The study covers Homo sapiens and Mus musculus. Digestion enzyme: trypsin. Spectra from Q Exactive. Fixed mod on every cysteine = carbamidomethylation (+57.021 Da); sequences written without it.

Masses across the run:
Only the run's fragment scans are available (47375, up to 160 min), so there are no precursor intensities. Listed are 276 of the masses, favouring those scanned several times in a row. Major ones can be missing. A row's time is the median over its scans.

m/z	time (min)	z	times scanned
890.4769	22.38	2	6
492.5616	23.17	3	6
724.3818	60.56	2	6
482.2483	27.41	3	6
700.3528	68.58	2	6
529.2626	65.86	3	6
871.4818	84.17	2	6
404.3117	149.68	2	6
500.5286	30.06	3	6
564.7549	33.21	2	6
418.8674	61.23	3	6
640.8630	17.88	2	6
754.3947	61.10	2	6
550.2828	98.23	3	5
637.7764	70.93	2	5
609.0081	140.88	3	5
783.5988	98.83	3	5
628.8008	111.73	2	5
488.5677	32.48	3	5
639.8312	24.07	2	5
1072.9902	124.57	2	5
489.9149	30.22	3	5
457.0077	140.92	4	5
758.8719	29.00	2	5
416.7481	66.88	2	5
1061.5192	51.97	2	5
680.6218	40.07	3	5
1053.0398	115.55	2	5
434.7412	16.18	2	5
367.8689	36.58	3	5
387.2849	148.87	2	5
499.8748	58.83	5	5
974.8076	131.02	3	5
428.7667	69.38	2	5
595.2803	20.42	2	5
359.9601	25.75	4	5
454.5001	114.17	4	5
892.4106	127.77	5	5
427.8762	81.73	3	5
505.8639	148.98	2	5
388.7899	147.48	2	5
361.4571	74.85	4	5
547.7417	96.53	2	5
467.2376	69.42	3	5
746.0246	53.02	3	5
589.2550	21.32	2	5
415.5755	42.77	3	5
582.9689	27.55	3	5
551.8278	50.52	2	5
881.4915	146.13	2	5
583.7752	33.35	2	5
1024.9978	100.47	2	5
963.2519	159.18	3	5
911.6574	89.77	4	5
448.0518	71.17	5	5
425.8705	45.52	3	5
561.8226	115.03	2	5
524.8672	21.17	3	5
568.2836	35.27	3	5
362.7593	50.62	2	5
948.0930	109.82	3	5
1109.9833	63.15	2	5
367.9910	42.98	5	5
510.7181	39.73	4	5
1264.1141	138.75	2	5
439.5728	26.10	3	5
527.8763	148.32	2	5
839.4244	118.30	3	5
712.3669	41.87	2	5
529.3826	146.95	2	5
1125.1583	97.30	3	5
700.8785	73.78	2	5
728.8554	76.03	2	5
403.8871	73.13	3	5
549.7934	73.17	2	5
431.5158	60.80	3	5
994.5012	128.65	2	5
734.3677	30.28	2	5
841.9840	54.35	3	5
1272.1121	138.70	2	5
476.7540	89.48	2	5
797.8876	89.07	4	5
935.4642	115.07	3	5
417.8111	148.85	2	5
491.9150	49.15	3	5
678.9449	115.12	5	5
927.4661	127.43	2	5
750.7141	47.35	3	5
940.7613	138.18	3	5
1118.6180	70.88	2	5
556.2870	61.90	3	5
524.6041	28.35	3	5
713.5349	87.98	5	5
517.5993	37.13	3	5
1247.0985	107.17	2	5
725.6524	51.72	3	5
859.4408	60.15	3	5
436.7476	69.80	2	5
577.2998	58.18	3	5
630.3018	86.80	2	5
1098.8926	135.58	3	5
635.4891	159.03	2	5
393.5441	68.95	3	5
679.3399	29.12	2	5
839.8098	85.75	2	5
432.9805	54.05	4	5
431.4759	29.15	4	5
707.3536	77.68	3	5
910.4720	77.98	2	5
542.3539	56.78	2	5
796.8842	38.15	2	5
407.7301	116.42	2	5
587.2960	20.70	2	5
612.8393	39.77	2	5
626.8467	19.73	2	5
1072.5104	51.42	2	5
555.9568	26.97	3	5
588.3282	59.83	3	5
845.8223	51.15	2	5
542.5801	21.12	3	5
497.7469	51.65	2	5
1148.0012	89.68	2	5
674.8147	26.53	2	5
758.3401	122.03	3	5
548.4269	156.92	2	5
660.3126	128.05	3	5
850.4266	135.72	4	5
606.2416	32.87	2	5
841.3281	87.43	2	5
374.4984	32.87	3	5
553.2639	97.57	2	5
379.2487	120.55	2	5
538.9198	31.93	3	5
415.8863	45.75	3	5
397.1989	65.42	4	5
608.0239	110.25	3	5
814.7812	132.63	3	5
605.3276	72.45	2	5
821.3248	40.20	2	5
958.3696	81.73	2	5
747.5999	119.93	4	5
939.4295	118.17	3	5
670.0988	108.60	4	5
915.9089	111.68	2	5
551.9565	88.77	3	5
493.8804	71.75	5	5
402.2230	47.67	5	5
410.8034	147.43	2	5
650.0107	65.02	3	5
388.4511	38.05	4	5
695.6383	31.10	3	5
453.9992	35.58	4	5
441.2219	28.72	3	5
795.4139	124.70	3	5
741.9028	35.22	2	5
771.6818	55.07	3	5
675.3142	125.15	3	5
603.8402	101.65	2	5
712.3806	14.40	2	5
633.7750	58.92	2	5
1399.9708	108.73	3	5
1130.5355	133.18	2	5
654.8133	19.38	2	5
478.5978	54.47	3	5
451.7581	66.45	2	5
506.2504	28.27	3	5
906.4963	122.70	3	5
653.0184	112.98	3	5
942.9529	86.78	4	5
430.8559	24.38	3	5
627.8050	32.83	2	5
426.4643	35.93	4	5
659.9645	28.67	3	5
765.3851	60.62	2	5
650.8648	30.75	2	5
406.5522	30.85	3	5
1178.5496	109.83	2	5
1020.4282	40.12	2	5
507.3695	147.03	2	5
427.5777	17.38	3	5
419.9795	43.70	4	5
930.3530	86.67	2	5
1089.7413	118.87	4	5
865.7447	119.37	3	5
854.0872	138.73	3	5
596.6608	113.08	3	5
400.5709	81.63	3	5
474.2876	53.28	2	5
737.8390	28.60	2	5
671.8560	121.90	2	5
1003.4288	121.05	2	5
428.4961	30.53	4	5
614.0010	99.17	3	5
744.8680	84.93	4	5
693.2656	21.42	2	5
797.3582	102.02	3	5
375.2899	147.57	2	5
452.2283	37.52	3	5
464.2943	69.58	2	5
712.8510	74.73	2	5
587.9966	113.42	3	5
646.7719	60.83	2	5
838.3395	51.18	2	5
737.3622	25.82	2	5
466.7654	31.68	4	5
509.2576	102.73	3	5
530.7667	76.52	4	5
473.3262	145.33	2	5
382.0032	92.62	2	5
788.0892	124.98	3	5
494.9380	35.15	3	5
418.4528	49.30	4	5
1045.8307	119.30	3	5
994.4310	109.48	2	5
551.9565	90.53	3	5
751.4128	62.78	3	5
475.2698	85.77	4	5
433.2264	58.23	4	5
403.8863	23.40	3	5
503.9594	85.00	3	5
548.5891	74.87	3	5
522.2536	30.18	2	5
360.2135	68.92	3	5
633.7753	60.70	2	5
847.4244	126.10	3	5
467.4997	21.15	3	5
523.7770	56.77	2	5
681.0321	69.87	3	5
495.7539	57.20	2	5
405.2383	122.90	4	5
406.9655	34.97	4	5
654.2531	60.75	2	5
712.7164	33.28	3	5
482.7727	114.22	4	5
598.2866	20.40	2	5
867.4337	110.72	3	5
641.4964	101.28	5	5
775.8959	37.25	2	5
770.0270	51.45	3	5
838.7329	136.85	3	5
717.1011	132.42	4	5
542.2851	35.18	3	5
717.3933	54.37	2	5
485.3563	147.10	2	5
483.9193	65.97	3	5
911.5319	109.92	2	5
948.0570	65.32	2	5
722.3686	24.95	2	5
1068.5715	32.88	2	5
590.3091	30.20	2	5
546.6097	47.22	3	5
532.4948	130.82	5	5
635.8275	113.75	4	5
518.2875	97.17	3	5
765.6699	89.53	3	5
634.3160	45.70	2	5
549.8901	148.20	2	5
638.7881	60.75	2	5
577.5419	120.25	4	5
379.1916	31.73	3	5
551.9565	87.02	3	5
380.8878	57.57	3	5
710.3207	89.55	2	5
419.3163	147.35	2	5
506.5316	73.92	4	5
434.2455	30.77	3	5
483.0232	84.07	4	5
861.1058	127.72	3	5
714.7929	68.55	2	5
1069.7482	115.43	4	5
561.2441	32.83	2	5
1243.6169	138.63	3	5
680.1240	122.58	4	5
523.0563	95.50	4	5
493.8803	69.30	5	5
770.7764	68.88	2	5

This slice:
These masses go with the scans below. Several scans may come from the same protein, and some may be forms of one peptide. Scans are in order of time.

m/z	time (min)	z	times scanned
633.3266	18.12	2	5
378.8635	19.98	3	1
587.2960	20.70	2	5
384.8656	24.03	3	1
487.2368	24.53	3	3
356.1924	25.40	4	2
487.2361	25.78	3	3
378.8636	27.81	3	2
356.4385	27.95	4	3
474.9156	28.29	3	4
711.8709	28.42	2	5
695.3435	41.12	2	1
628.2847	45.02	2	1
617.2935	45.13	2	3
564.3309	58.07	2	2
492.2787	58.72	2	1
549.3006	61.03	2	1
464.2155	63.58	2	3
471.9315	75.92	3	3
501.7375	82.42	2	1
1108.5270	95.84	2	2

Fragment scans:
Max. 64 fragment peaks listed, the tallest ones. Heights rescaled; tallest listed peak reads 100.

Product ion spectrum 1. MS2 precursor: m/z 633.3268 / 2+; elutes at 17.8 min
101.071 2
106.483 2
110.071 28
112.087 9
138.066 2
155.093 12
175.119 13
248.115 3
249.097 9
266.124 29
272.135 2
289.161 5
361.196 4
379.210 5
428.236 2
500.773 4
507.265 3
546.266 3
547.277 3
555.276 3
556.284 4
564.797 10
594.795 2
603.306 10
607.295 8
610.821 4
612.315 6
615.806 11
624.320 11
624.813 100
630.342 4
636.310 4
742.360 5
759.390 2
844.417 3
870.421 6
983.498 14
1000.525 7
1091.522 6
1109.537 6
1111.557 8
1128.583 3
Interpreted peaks:
y1	175.12
y2	289.16
y5	630.34
y6	759.39
y8	1000.53
y8++	500.77
y9	1128.58
y9++	564.80
b2	266.12
b3	379.21
b4	507.27
b5	636.31
b9	1091.52
b9++	546.27
y2-NH3	272.14
y3-NH3	428.24
y6-NH3	742.36
y7-NH3	870.42
y8-NH3	983.50
y9-NH3	1111.56
y9-NH3++	556.28
b2-H2O	248.12
b2-NH3	249.10
b3-H2O	361.20
prec-H2O++	624.32
prec-NH3++	624.81
immonium Q	101.07
immonium H	110.07
immonium R-NH3	112.09
Possible identities:
* HQLQEANRNR, 0.99

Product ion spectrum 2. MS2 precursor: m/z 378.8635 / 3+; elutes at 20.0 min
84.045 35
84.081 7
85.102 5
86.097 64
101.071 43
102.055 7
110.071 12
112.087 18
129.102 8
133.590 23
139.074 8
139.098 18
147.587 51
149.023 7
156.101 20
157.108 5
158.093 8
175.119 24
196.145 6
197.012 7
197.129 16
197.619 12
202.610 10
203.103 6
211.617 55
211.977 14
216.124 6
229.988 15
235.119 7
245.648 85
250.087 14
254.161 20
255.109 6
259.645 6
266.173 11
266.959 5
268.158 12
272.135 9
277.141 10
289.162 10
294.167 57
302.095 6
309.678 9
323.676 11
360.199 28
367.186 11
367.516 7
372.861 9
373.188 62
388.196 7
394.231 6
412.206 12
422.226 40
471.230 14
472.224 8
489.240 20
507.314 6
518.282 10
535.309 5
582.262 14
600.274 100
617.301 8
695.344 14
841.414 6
Interpreted peaks:
y1	175.12
y2	289.16
y3	360.20
y4	489.24
y5	600.27
y7	841.41
b2	294.17
b2++	147.59
b3	422.23
b3++	211.62
b4	535.31
b4++	268.16
b5++	323.68
b6++	388.20
y1-H2O	157.11
y1-NH3	158.09
y2-NH3	272.14
y4-H2O	471.23
y5-H2O	582.26
y6-H2O	695.34
y7-H2O++	412.21
b2-NH3	277.14
b2-NH3++	139.07
b3-H2O++	202.61
b3-NH3++	203.10
b4-NH3	518.28
b4-NH3++	259.65
a2	266.17
a3	394.23
a4	507.31
prec-H2O+++	372.86
prec-NH3+++	373.19
immonium E-H2O	84.05
immonium L/I	86.10
immonium Q	101.07
immonium E	102.06
immonium H	110.07
immonium R-NH3	112.09
Possible identities:
* RHQLQ(-17.03)EANR, 0.75

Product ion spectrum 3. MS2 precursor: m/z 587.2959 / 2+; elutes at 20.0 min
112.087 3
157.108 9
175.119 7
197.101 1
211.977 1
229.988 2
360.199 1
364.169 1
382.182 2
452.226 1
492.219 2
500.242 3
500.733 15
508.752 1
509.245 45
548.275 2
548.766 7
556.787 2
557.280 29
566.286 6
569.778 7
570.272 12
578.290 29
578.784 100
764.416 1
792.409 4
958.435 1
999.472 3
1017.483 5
Interpreted peaks: nothing assigned
Possible identities: unidentified

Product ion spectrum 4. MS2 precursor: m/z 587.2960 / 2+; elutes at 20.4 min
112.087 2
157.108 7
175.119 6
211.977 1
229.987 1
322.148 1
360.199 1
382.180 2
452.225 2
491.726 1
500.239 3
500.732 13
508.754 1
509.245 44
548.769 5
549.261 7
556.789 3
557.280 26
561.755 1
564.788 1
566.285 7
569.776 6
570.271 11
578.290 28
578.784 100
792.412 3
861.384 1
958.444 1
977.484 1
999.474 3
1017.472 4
Interpreted peaks: nothing assigned
Possible identities: none found

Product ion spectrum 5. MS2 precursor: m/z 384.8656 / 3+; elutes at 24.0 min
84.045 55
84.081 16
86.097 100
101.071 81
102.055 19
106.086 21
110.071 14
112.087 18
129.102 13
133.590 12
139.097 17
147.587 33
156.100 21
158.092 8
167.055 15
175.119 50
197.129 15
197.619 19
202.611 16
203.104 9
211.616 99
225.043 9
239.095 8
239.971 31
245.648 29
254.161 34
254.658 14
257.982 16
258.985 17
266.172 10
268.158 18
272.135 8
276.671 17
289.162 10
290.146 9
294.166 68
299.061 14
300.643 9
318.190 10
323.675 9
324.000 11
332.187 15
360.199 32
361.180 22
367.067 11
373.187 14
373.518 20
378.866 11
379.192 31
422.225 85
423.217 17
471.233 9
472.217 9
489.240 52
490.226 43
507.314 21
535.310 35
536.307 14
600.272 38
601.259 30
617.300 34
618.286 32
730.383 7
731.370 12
Interpreted peaks:
y1	175.12
y2	290.15
y3	361.18
y4	490.23
y5	618.29
y6	731.37
b2	294.17
b2++	147.59
b3	422.23
b3++	211.62
b4	535.31
b4++	268.16
b5++	332.19
y1-NH3	158.09
y2-H2O	272.14
y4-H2O	472.22
y5-H2O	600.27
y5-NH3	601.26
y5-H2O++	300.64
b3-H2O++	202.61
b3-NH3++	203.10
b5-NH3++	323.68
b7-H2O++	423.22
a2	266.17
a4	507.31
prec-H2O+++	378.87
prec-NH3+++	379.19
immonium E-H2O	84.05
immonium L/I	86.10
immonium Q	101.07
immonium E	102.06
immonium H	110.07
immonium R-NH3	112.09
Possible identities:
* RHQLQEAN(+0.98)R, 0.80
* RHQLQ(+0.98)EANR, 0.10

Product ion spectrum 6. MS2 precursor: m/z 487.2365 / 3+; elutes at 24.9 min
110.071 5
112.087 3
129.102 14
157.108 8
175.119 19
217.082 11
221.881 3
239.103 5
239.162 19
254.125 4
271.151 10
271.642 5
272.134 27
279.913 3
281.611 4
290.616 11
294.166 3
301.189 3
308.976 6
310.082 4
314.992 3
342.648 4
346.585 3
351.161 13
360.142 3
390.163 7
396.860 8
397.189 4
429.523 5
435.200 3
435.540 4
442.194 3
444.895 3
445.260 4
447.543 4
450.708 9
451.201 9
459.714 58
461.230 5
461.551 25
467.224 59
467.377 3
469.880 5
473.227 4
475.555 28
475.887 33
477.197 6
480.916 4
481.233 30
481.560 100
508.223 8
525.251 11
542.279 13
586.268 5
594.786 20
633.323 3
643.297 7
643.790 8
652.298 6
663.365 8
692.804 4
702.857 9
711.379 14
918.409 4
Interpreted peaks:
y1	175.12
y3	445.26
y10++	652.30
y10+++	435.20
b2	294.17
b5	663.37
b7++	451.20
b8++	508.22
b9++	586.27
b10++	643.30
y1-H2O	157.11
y2-H2O	271.15
y2-NH3	272.13
y4-NH3	542.28
y4-NH3++	271.64
y6-H2O++	390.16
y10-NH3++	643.79
b7-H2O++	442.19
prec-H2O+++	481.23
prec-NH3+++	481.56
immonium H	110.07
immonium R-NH3	112.09
Possible identities:
* RHQLQEANRNR and a calcium ion in place of two protons (+37.947 Da), position not fixed by the fragments, 0.90

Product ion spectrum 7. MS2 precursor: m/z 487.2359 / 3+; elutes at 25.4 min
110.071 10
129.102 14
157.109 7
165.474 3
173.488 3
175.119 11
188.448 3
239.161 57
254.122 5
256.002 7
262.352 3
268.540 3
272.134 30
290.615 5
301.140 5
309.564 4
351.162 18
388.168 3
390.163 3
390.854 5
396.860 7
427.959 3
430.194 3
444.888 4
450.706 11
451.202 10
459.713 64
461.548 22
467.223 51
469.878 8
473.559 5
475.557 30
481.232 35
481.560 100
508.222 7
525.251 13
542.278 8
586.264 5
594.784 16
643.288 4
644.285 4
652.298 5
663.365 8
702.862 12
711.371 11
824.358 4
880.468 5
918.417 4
Same precursor as scan 6. The peaks in common include that scan's b5, b7++, b8++, b9++, b10++, y1 and y10++.
Interpreted peaks:
y1	175.12
y10++	652.30
b5	663.37
b7++	451.20
b8++	508.22
b9++	586.26
b10++	643.29
y1-H2O	157.11
y2-NH3	272.13
y4-NH3	542.28
y6-H2O++	390.16
prec-H2O+++	481.23
prec-NH3+++	481.56
immonium H	110.07
Possible identities:
* RHQLQEANRNR with a calcium ion in place of two protons (+37.947 Da) (unlocalised), 0.90

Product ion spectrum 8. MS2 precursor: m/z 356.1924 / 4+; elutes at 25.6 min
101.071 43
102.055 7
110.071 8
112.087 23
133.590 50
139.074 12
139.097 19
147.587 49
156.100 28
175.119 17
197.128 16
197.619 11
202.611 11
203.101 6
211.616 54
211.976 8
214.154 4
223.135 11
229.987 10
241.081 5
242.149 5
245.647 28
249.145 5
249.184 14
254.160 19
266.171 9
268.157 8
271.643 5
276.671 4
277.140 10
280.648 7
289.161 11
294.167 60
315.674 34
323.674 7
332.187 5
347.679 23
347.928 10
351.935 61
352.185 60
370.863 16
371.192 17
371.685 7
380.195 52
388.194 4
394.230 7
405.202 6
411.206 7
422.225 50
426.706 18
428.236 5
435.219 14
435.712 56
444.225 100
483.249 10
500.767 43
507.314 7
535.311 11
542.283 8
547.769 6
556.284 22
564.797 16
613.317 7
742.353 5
Against scan 1, this peptide measures about 156.10 Da heavier. Recurring here: that scan's y1, y2, y8++ and y9++. Moved by the same mass: that scan's b2 to 422.23 (b3 here), b3 to 535.31 (b4 here).
Interpreted peaks:
y1	175.12
y2	289.16
y3++	223.14
y5++	315.67
y6++	380.20
y7++	444.23
y8++	500.77
y9++	564.80
b2	294.17
b2++	147.59
b3	422.23
b3++	211.62
b4	535.31
b4++	268.16
b5++	332.19
y3-NH3	428.24
y4-NH3	542.28
y4-NH3++	271.64
y5-NH3	613.32
y6-NH3	742.35
y6-H2O++	371.19
y6-NH3++	371.69
y7-H2O++	435.22
y7-NH3++	435.71
y9-NH3++	556.28
b2-NH3	277.14
b2-NH3++	139.07
b3-NH3	405.20
b3-H2O++	202.61
b3-NH3++	203.10
b5-NH3++	323.67
b6-NH3++	388.19
a2	266.17
a3	394.23
a4	507.31
prec-NH3++++	351.94
QL-CO internal	214.15
QL internal	242.15
immonium Q	101.07
immonium E	102.06
immonium H	110.07
immonium R-NH3	112.09
prec-NH3++++ 13C	352.19
Possible identities:
* RHQLQEANRNR, 0.99

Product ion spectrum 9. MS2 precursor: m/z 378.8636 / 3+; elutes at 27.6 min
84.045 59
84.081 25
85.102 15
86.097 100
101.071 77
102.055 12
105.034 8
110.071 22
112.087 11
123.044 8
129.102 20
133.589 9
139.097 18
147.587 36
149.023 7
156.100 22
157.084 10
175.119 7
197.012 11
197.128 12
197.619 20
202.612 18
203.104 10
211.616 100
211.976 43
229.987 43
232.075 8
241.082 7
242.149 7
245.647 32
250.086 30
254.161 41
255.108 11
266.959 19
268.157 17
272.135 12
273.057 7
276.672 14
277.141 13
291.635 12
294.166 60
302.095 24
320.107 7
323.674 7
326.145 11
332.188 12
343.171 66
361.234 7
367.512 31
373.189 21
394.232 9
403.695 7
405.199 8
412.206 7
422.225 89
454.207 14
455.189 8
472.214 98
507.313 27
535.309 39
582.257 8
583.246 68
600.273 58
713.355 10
Against scan 8, this peptide measures about 287.17 Da lighter. Shared peaks include that scan's b2, b2++, b3, b3++, b4, b4++, b5++ and y1.
Interpreted peaks:
y1	175.12
y2	272.14
y3	343.17
y4	472.21
y5	600.27
y6	713.36
b2	294.17
b2++	147.59
b3	422.23
b3++	211.62
b4	535.31
b4++	268.16
b5++	332.19
y2-NH3	255.11
y3-NH3	326.15
y4-H2O	454.21
y4-NH3	455.19
y5-H2O	582.26
y5-NH3	583.25
y5-H2O++	291.64
y7-H2O++	412.21
b2-NH3	277.14
b3-NH3	405.20
b3-H2O++	202.61
b3-NH3++	203.10
b5-NH3++	323.67
a3	394.23
a4	507.31
prec-NH3+++	373.19
QL internal	242.15
immonium E-H2O	84.05
immonium L/I	86.10
immonium Q	101.07
immonium E	102.06
immonium H	110.07
immonium R-NH3	112.09
Possible identities:
* RHQLQEAN(-17.03)R, 0.75

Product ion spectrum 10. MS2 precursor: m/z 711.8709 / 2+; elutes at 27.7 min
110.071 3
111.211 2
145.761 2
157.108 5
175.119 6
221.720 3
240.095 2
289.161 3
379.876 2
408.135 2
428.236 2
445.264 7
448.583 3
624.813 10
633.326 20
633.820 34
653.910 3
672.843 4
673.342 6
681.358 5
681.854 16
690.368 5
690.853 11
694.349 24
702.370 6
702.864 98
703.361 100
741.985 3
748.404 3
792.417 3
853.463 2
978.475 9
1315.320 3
Compared with scan 7, the neutral mass is about 36.96 Da lighter. Recurring here: scan 7's y1. Shifted by that mass, divided by the ion's charge: that scan's b10++ to 624.81, y10++ to 633.82.
Interpreted peaks:
y1	175.12
y2	289.16
y3	445.26
y10++	633.82
b6	792.42
b8	978.48
b10++	624.81
y1-H2O	157.11
y3-NH3	428.24
prec-H2O++	702.86
prec-NH3++	703.36
immonium H	110.07
Possible identities:
* RHQLQEAN(+0.98)RNR, 0.98

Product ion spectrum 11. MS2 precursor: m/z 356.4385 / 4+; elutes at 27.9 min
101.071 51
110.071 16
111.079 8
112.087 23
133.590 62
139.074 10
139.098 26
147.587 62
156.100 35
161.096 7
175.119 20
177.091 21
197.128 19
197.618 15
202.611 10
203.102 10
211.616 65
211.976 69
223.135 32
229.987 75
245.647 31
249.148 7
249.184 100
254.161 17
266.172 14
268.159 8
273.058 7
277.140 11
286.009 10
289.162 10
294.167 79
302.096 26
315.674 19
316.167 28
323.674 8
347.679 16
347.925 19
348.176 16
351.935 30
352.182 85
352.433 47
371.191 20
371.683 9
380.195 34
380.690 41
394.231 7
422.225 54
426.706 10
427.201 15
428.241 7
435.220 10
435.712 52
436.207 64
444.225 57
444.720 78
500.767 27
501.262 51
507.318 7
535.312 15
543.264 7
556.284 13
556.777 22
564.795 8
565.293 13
Against scan 8, the neutral mass is about 0.98 Da heavier. Recurring here: that scan's b2++, b3, b3++, b4, b4++, y1, y2 and y3++. Moved by the same mass, divided by the ion's charge: that scan's y5++ to 316.17, y6++ to 380.69, y7++ to 444.72, y8++ to 501.26, y9++ to 565.29.
Interpreted peaks:
y1	175.12
y2	289.16
y3++	223.14
y5++	316.17
y6++	380.69
y7++	444.72
y8++	501.26
y9++	565.29
b2	294.17
b2++	147.59
b3	422.23
b3++	211.62
b4	535.31
b4++	268.16
y3-NH3	428.24
y4-NH3	543.26
y6-H2O++	371.68
y7-H2O++	435.71
y7-NH3++	436.21
y9-H2O++	556.28
y9-NH3++	556.78
b2-NH3	277.14
b2-NH3++	139.07
b3-H2O++	202.61
b3-NH3++	203.10
b5-NH3++	323.67
a2	266.17
a3	394.23
a4	507.32
prec-H2O++++	351.94
prec-NH3++++	352.18
LQE internal	371.19
immonium Q	101.07
immonium H	110.07
immonium R-NH3	112.09
prec-NH3++++ 13C	352.43
Possible identities:
* RHQLQEAN(+0.98)RNR, 0.95

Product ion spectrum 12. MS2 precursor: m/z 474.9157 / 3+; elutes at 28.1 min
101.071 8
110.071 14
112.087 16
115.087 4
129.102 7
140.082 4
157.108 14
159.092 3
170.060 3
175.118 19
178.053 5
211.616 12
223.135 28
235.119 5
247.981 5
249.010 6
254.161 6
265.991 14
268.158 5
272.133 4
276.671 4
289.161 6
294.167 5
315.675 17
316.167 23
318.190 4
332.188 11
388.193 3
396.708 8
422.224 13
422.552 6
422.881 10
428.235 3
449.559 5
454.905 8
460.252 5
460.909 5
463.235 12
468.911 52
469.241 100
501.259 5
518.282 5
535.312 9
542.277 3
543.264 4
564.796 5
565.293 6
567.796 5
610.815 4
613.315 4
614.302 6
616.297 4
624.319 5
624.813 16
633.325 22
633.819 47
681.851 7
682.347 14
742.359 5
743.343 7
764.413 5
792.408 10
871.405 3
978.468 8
Same neutral mass as scan 11, in a different charge state and at about the same time. Shared peaks include that scan's b4, b4++, y1, y2, y3++, y5++, y8++ and y9++.
Interpreted peaks:
y1	175.12
y2	289.16
y3++	223.14
y5++	316.17
y8++	501.26
y9++	565.29
y10++	633.82
y10+++	422.88
b2	294.17
b3	422.22
b3++	211.62
b4	535.31
b4++	268.16
b5++	332.19
b6	792.41
b6++	396.71
b8	978.47
b9++	567.80
b10++	624.81
y1-H2O	157.11
y2-NH3	272.13
y3-NH3	428.24
y4-H2O	542.28
y4-NH3	543.26
y5-NH3	614.30
y6-H2O	742.36
y6-NH3	743.34
y7-NH3	871.41
b4-NH3	518.28
b6-NH3++	388.19
b10-NH3++	616.30
a6	764.41
prec-H2O+++	468.91
prec-NH3+++	469.24
immonium Q	101.07
immonium H	110.07
immonium R-NH3	112.09
Possible identities:
* RHQLQEAN(+0.98)RNR, 0.98

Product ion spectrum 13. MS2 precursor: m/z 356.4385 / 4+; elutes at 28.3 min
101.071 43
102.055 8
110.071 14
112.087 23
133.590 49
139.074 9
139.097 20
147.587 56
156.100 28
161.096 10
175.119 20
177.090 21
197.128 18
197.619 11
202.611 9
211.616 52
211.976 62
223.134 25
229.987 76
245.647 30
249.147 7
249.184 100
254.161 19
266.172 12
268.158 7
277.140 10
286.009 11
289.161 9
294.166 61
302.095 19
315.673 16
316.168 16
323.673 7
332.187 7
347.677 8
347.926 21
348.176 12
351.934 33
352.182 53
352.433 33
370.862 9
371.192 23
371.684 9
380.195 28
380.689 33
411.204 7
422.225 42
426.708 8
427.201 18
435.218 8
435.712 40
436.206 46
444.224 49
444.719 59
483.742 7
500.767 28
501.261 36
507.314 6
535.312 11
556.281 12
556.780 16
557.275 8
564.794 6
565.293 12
Same precursor as scan 11 and at about the same time. The peaks in common include that scan's y1, y2, y3++, y5++, y6++, y7++, y8++ and y9++.
Interpreted peaks:
y1	175.12
y2	289.16
y3++	223.13
y5++	316.17
y6++	380.69
y7++	444.72
y8++	501.26
y9++	565.29
b2	294.17
b2++	147.59
b3	422.23
b3++	211.62
b4	535.31
b4++	268.16
b5++	332.19
y6-H2O++	371.68
y7-H2O++	435.71
y7-NH3++	436.21
y9-H2O++	556.28
y9-NH3++	556.78
b2-NH3	277.14
b2-NH3++	139.07
b3-H2O++	202.61
b5-NH3++	323.67
a2	266.17
a4	507.31
prec-H2O++++	351.93
prec-NH3++++	352.18
LQE internal	371.19
immonium Q	101.07
immonium E	102.06
immonium H	110.07
immonium R-NH3	112.09
prec-NH3++++ 13C	352.43
Possible identities:
* RHQLQEAN(+0.98)RNR, 0.90

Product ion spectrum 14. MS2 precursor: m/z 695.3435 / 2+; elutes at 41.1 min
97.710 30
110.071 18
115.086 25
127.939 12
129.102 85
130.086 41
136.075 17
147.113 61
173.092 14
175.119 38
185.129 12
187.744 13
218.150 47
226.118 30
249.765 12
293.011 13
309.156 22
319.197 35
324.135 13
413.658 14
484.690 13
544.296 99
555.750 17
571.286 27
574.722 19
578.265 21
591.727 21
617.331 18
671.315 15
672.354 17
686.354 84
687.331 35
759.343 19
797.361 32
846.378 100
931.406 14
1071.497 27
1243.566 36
Interpreted peaks:
y1	147.11
y2	218.15
y3	319.20
b5	571.29
b7	759.34
b8	846.38
b10	1071.50
b12	1243.57
y1-H2O	129.10
y1-NH3	130.09
b11-NH3++	578.27
Possible identities:
* RAVEDMGSPQTAK, 0.99

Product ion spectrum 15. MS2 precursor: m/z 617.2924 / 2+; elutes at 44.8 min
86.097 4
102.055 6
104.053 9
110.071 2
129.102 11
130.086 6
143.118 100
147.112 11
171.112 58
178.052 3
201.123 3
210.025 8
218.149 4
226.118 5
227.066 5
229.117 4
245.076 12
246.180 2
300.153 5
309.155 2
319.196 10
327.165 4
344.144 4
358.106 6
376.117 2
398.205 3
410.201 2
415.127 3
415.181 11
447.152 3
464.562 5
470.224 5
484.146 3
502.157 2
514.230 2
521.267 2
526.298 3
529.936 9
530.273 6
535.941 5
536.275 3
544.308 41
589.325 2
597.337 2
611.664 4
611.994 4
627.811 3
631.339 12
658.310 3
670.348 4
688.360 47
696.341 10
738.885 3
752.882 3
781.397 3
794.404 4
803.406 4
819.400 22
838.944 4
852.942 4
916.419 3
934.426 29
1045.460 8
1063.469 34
Compared with scan 14, the neutral mass is about 156.10 Da lighter. Shared peaks include that scan's y1, y2 and y3. Shifted by that mass: that scan's b5 to 415.18 (b4 here).
Interpreted peaks:
y1	147.11
y2	218.15
y3	319.20
y5	544.31
y6	631.34
y7	688.36
y8	819.40
y8++	410.20
y9	934.43
y10	1063.47
b2	171.11
b3	300.15
b4	415.18
y1-H2O	129.10
y1-NH3	130.09
y2-NH3	201.12
y5-H2O	526.30
y7-H2O	670.35
y9-H2O	916.42
y10-H2O	1045.46
a2	143.12
PQ internal	226.12
ED-H2O internal	227.07
VE internal	229.12
ED internal	245.08
PQT-H2O internal	309.16
PQT internal	327.17
VED internal	344.14
EDM-H2O internal	358.11
EDM internal	376.12
PQTA internal	398.21
immonium E	102.06
immonium M	104.05
Possible identities:
* AVEDMGSPQTAK, 0.99

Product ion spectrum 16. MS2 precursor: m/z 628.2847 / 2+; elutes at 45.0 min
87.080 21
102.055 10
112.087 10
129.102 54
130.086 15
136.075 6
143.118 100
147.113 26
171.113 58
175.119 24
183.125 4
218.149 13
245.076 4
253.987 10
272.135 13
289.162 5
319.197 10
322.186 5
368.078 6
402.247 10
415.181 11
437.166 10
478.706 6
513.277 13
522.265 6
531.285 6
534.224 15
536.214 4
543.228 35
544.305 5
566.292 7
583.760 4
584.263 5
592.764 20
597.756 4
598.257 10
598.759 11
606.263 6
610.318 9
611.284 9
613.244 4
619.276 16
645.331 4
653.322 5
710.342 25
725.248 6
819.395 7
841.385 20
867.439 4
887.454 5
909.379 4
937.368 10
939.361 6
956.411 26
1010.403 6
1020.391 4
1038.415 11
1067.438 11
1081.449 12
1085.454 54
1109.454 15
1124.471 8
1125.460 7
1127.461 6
Interpreted peaks: nothing assigned
Possible identities: none found

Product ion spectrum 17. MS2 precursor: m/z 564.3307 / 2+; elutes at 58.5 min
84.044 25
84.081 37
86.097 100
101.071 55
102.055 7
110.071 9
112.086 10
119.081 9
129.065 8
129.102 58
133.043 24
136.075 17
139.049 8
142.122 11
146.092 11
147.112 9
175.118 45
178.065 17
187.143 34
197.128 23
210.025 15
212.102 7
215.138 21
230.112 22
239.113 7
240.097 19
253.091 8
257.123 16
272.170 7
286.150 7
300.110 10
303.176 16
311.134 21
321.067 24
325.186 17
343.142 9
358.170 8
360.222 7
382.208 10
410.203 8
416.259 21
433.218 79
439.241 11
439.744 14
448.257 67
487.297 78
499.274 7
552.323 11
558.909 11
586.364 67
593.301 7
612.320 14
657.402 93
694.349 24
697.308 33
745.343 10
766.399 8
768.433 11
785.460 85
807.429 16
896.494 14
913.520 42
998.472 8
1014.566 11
Interpreted peaks:
y1	175.12
y2	303.18
y3	416.26
y4	487.30
y5	586.36
y6	657.40
y7	785.46
y8	913.52
y9	1014.57
b2	215.14
y2-NH3	286.15
y7-NH3	768.43
y8-NH3	896.49
y9-NH3++	499.27
b2-H2O	197.13
b3-H2O	325.19
a2	187.14
TQ-H2O internal	212.10
TQ internal	230.11
QQ internal	257.12
TQQ internal	358.17
immonium Q-NH3	84.04
immonium L/I	86.10
immonium Q	101.07
immonium R-NH3	112.09
Possible identities:
* LTQQAVALQR, 0.99

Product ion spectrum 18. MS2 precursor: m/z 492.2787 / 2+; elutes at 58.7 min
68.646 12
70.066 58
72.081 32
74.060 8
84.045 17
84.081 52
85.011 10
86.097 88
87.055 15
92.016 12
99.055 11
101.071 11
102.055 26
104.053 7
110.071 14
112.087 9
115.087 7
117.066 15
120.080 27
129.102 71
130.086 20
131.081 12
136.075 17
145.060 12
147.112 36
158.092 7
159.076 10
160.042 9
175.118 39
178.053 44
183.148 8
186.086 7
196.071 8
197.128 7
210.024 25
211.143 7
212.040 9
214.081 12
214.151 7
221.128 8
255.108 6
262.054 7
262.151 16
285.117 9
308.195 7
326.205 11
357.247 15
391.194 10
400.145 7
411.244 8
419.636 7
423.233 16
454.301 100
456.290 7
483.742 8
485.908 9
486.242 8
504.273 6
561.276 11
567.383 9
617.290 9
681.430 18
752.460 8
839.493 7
Interpreted peaks:
y1	147.11
y3	357.25
y4	454.30
y5	567.38
y6	681.43
y7	752.46
y8	839.49
b2	145.06
y1-H2O	129.10
y1-NH3	130.09
y8-H2O++	411.24
b3-H2O	214.08
b4-H2O	285.12
b5-NH3	400.15
a2	117.07
IPP internal	308.20
immonium P	70.07
immonium K-NH3	84.08
immonium L/I	86.10
immonium N	87.06
Possible identities:
* GSSANIPPLK, 0.99

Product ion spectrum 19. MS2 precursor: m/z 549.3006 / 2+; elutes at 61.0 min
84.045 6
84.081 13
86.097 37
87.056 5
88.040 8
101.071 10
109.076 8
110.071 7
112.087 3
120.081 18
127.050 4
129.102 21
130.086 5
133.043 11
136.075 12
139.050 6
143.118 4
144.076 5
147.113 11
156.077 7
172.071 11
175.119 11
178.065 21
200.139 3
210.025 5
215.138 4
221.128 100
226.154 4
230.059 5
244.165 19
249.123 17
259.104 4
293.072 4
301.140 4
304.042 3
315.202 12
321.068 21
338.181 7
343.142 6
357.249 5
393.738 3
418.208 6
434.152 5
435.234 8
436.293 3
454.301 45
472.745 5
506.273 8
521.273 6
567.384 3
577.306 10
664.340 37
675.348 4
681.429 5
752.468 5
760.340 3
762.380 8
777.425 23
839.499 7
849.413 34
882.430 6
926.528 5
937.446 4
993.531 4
Compared with scan 18, this peptide measures about 114.04 Da heavier. Shared peaks include that scan's y1, y3, y4, y5, y6, y7 and y8. Moved by the same mass: scan 18's b2 to 259.10 (b3 here).
Interpreted peaks:
y1	147.11
y3	357.25
y4	454.30
y5	567.38
y6	681.43
y7	752.47
y8	839.50
y9	926.53
b2	172.07
b3	259.10
y1-H2O	129.10
y1-NH3	130.09
y4-H2O	436.29
a1	87.06
a2	144.08
immonium K-NH3	84.08
immonium L/I	86.10
Possible identities:
* NGSSANIPPLK, 0.98
Probable second peptide in the scan: CCISAAPYR [z=2] - y1 175.12, b2 321.07, y2 338.18, b3 434.15, y3 435.23, y4 506.27, y5 577.31, y6 664.34, y7 777.43

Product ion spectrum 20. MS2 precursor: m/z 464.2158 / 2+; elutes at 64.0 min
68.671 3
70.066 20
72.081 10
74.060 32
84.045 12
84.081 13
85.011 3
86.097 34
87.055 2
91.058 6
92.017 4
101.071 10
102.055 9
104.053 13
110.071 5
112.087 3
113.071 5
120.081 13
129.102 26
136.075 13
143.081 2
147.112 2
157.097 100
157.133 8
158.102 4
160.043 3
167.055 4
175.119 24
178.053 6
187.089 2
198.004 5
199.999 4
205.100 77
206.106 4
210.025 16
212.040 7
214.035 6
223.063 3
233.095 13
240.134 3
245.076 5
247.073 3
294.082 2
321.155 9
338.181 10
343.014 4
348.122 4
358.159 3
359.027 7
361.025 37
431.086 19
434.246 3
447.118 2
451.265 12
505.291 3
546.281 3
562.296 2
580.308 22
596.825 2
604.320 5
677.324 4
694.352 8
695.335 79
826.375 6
Interpreted peaks:
y1	175.12
y2	338.18
y3	451.27
y4	580.31
y5	695.34
y6	826.38
b2	233.10
b3	348.12
y2-NH3	321.16
y4-H2O	562.30
y5-H2O	677.32
a1	74.06
a2	205.10
N(+0.98)E internal	245.08
MN(+0.98) internal	247.07
N(+0.98)EI internal	358.16
immonium E-H2O	84.05
immonium L/I	86.10
immonium E	102.06
immonium M	104.05
immonium R-NH3	112.09
immonium Y	136.08
a2 13C	206.11
Possible identities:
* TMN(+0.98)EIYR, 0.99

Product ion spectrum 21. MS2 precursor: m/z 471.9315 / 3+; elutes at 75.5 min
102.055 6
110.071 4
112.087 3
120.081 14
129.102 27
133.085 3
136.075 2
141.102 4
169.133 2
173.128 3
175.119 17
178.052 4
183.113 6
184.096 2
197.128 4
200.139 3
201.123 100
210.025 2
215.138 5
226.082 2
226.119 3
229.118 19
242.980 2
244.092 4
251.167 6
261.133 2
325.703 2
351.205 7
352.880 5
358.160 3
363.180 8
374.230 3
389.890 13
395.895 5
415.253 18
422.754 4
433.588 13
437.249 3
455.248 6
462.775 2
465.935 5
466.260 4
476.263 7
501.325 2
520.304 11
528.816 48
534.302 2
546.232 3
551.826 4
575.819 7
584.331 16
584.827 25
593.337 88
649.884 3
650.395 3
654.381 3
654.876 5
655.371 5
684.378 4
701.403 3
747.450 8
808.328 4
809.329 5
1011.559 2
Interpreted peaks:
y1	175.12
y4	501.33
y4++	251.17
y6	701.40
y6++	351.21
y7++	415.25
y9++	528.82
y9+++	352.88
y10++	593.34
y10+++	395.90
y11++	649.88
y11+++	433.59
b2	229.12
b3	358.16
y6-NH3	684.38
y9-NH3++	520.30
y10-H2O++	584.33
y10-NH3++	584.83
a2	201.12
prec-NH3+++	466.26
KA internal	200.14
EN-H2O internal	226.08
EN internal	244.09
immonium E	102.06
immonium R-NH3	112.09
Possible identities:
* DLENLKAEVARR, 0.99

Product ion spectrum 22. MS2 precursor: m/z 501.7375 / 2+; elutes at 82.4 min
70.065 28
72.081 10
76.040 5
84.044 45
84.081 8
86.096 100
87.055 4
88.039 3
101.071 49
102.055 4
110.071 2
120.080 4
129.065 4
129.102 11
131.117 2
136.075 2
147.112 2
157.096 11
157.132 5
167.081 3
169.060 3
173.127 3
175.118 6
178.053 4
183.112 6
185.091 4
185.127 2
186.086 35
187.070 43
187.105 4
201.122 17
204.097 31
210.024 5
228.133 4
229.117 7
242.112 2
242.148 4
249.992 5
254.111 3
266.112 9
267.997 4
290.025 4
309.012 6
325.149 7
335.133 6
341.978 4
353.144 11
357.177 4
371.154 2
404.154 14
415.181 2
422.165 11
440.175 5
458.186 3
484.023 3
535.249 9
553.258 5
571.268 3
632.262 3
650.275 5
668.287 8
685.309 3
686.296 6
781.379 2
Interpreted peaks:
y1	76.04
y2	204.10
b2	187.07
b4	371.15
b5	458.19
b6	571.27
b7	686.30
y2-H2O	186.09
y4-NH3	415.18
b2-H2O	169.06
b3-H2O	266.11
b4-H2O	353.14
b5-H2O	440.18
b6-H2O	553.26
b7-H2O	668.29
a1	102.06
PS-CO internal	157.10
PS-H2O internal	167.08
SL-CO internal	173.13
SL-H2O internal	183.11
PS internal	185.09
SL internal	201.12
LN(+0.98) internal	229.12
GPS internal	242.11
LQ internal	242.15
N(+0.98)LQ internal	357.18
immonium P	70.07
immonium E-H2O	84.04
immonium L/I	86.10
immonium Q	101.07
Possible identities:
* EGPSSLN(+0.98)LQG, 0.90

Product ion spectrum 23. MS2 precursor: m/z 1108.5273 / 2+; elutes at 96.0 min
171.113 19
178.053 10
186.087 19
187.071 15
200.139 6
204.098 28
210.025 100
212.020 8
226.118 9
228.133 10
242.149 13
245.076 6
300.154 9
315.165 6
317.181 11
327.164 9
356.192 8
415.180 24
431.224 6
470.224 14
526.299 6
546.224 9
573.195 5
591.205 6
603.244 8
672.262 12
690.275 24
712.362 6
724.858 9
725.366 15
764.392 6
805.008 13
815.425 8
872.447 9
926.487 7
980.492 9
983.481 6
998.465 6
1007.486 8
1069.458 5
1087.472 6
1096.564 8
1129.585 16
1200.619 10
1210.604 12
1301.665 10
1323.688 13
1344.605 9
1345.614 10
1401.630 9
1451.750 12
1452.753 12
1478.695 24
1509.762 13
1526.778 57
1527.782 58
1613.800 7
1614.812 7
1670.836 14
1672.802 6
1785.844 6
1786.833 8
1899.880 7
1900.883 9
Relative to scan 15, the neutral mass is about 982.47 Da heavier. Recurring here: that scan's b2, b3 and b4. Moved by the same mass: that scan's y1 to 1129.59 (y11 here), y2 to 1200.62 (y12 here), y3 to 1301.67 (y13 here), y5 to 1526.78 (y15 here), y6 to 1613.80 (y16 here).
Interpreted peaks:
y2	204.10
y3	317.18
y4	431.22
y8	815.43
y9	872.45
y11	1129.59
y12	1200.62
y13	1301.67
y15	1526.78
y16	1613.80
y17	1670.84
b2	171.11
b3	300.15
b4	415.18
b5	546.22
b6	603.24
b7	690.28
b11	1087.47
b13	1344.61
b14	1401.63
b18	1785.84
b19	1899.88
y2-H2O	186.09
y2-NH3	187.07
y10-H2O	983.48
y15-NH3	1509.76
b7-H2O	672.26
b11-H2O	1069.46
b20-NH3++	998.47
AK internal	200.14
PQ internal	226.12
LN internal	228.13
LQ internal	242.15
ED internal	245.08
KEG internal	315.17
PQT internal	327.16
NLQ internal	356.19
PQTAK internal	526.30
b13 13C	1345.61
y15 13C	1527.78
y16 13C	1614.81
b18 13C	1786.83
b19 13C	1900.88
Possible identities:
* AVEDMGSPQTAKEGPSSLNLQG, 0.99

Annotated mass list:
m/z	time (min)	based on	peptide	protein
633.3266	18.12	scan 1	HQLQEANRNR	Cluh
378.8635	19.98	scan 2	RHQLQ(-17.03)EANR (uncertain)	Cluh, if the peptide is right
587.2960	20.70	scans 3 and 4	unlabelled	-
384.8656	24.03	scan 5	RHQLQEAN(+0.98)R (site uncertain)	Cluh
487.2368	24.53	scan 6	RHQLQEANRNR and a calcium ion in place of two protons (+37.947 Da), position not fixed by the fragments	Cluh
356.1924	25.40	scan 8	RHQLQEANRNR	Cluh
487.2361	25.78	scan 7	RHQLQEANRNR, carrying a calcium ion in place of two protons (+37.947 Da) at an undetermined site	Cluh
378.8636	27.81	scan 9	RHQLQEAN(-17.03)R (uncertain)	Cluh, if the peptide is right
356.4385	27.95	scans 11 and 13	RHQLQEAN(+0.98)RNR	Cluh
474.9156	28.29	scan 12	RHQLQEAN(+0.98)RNR	Cluh
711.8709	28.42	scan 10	RHQLQEAN(+0.98)RNR	Cluh
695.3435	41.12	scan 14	RAVEDMGSPQTAK	Cluh
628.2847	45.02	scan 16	unlabelled	-
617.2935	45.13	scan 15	AVEDMGSPQTAK	Cluh
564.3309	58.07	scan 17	LTQQAVALQR	Cluh
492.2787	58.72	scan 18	GSSANIPPLK	Cluh
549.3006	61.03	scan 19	NGSSANIPPLK	Cluh
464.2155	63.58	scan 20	TMN(+0.98)EIYR	Cluh
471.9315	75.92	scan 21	DLENLKAEVARR	Cluh
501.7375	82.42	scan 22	EGPSSLN(+0.98)LQG	Cluh
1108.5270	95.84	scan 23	AVEDMGSPQTAKEGPSSLNLQG	Cluh

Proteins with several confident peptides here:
- Scans 1, 5, 6, 7, 8, 10, 11, 12, 13, 14, 15, 17, 18, 19, 20, 21, 22 and 23: 12 peptides of Clustered mitochondria protein homolog (Cluh, Q5SW19, Mus musculus). These scans cover residues 1199-1226, 1254-1275 and 1293-1315 of its 1315 residues. Scans 2 and 9 may belong here too.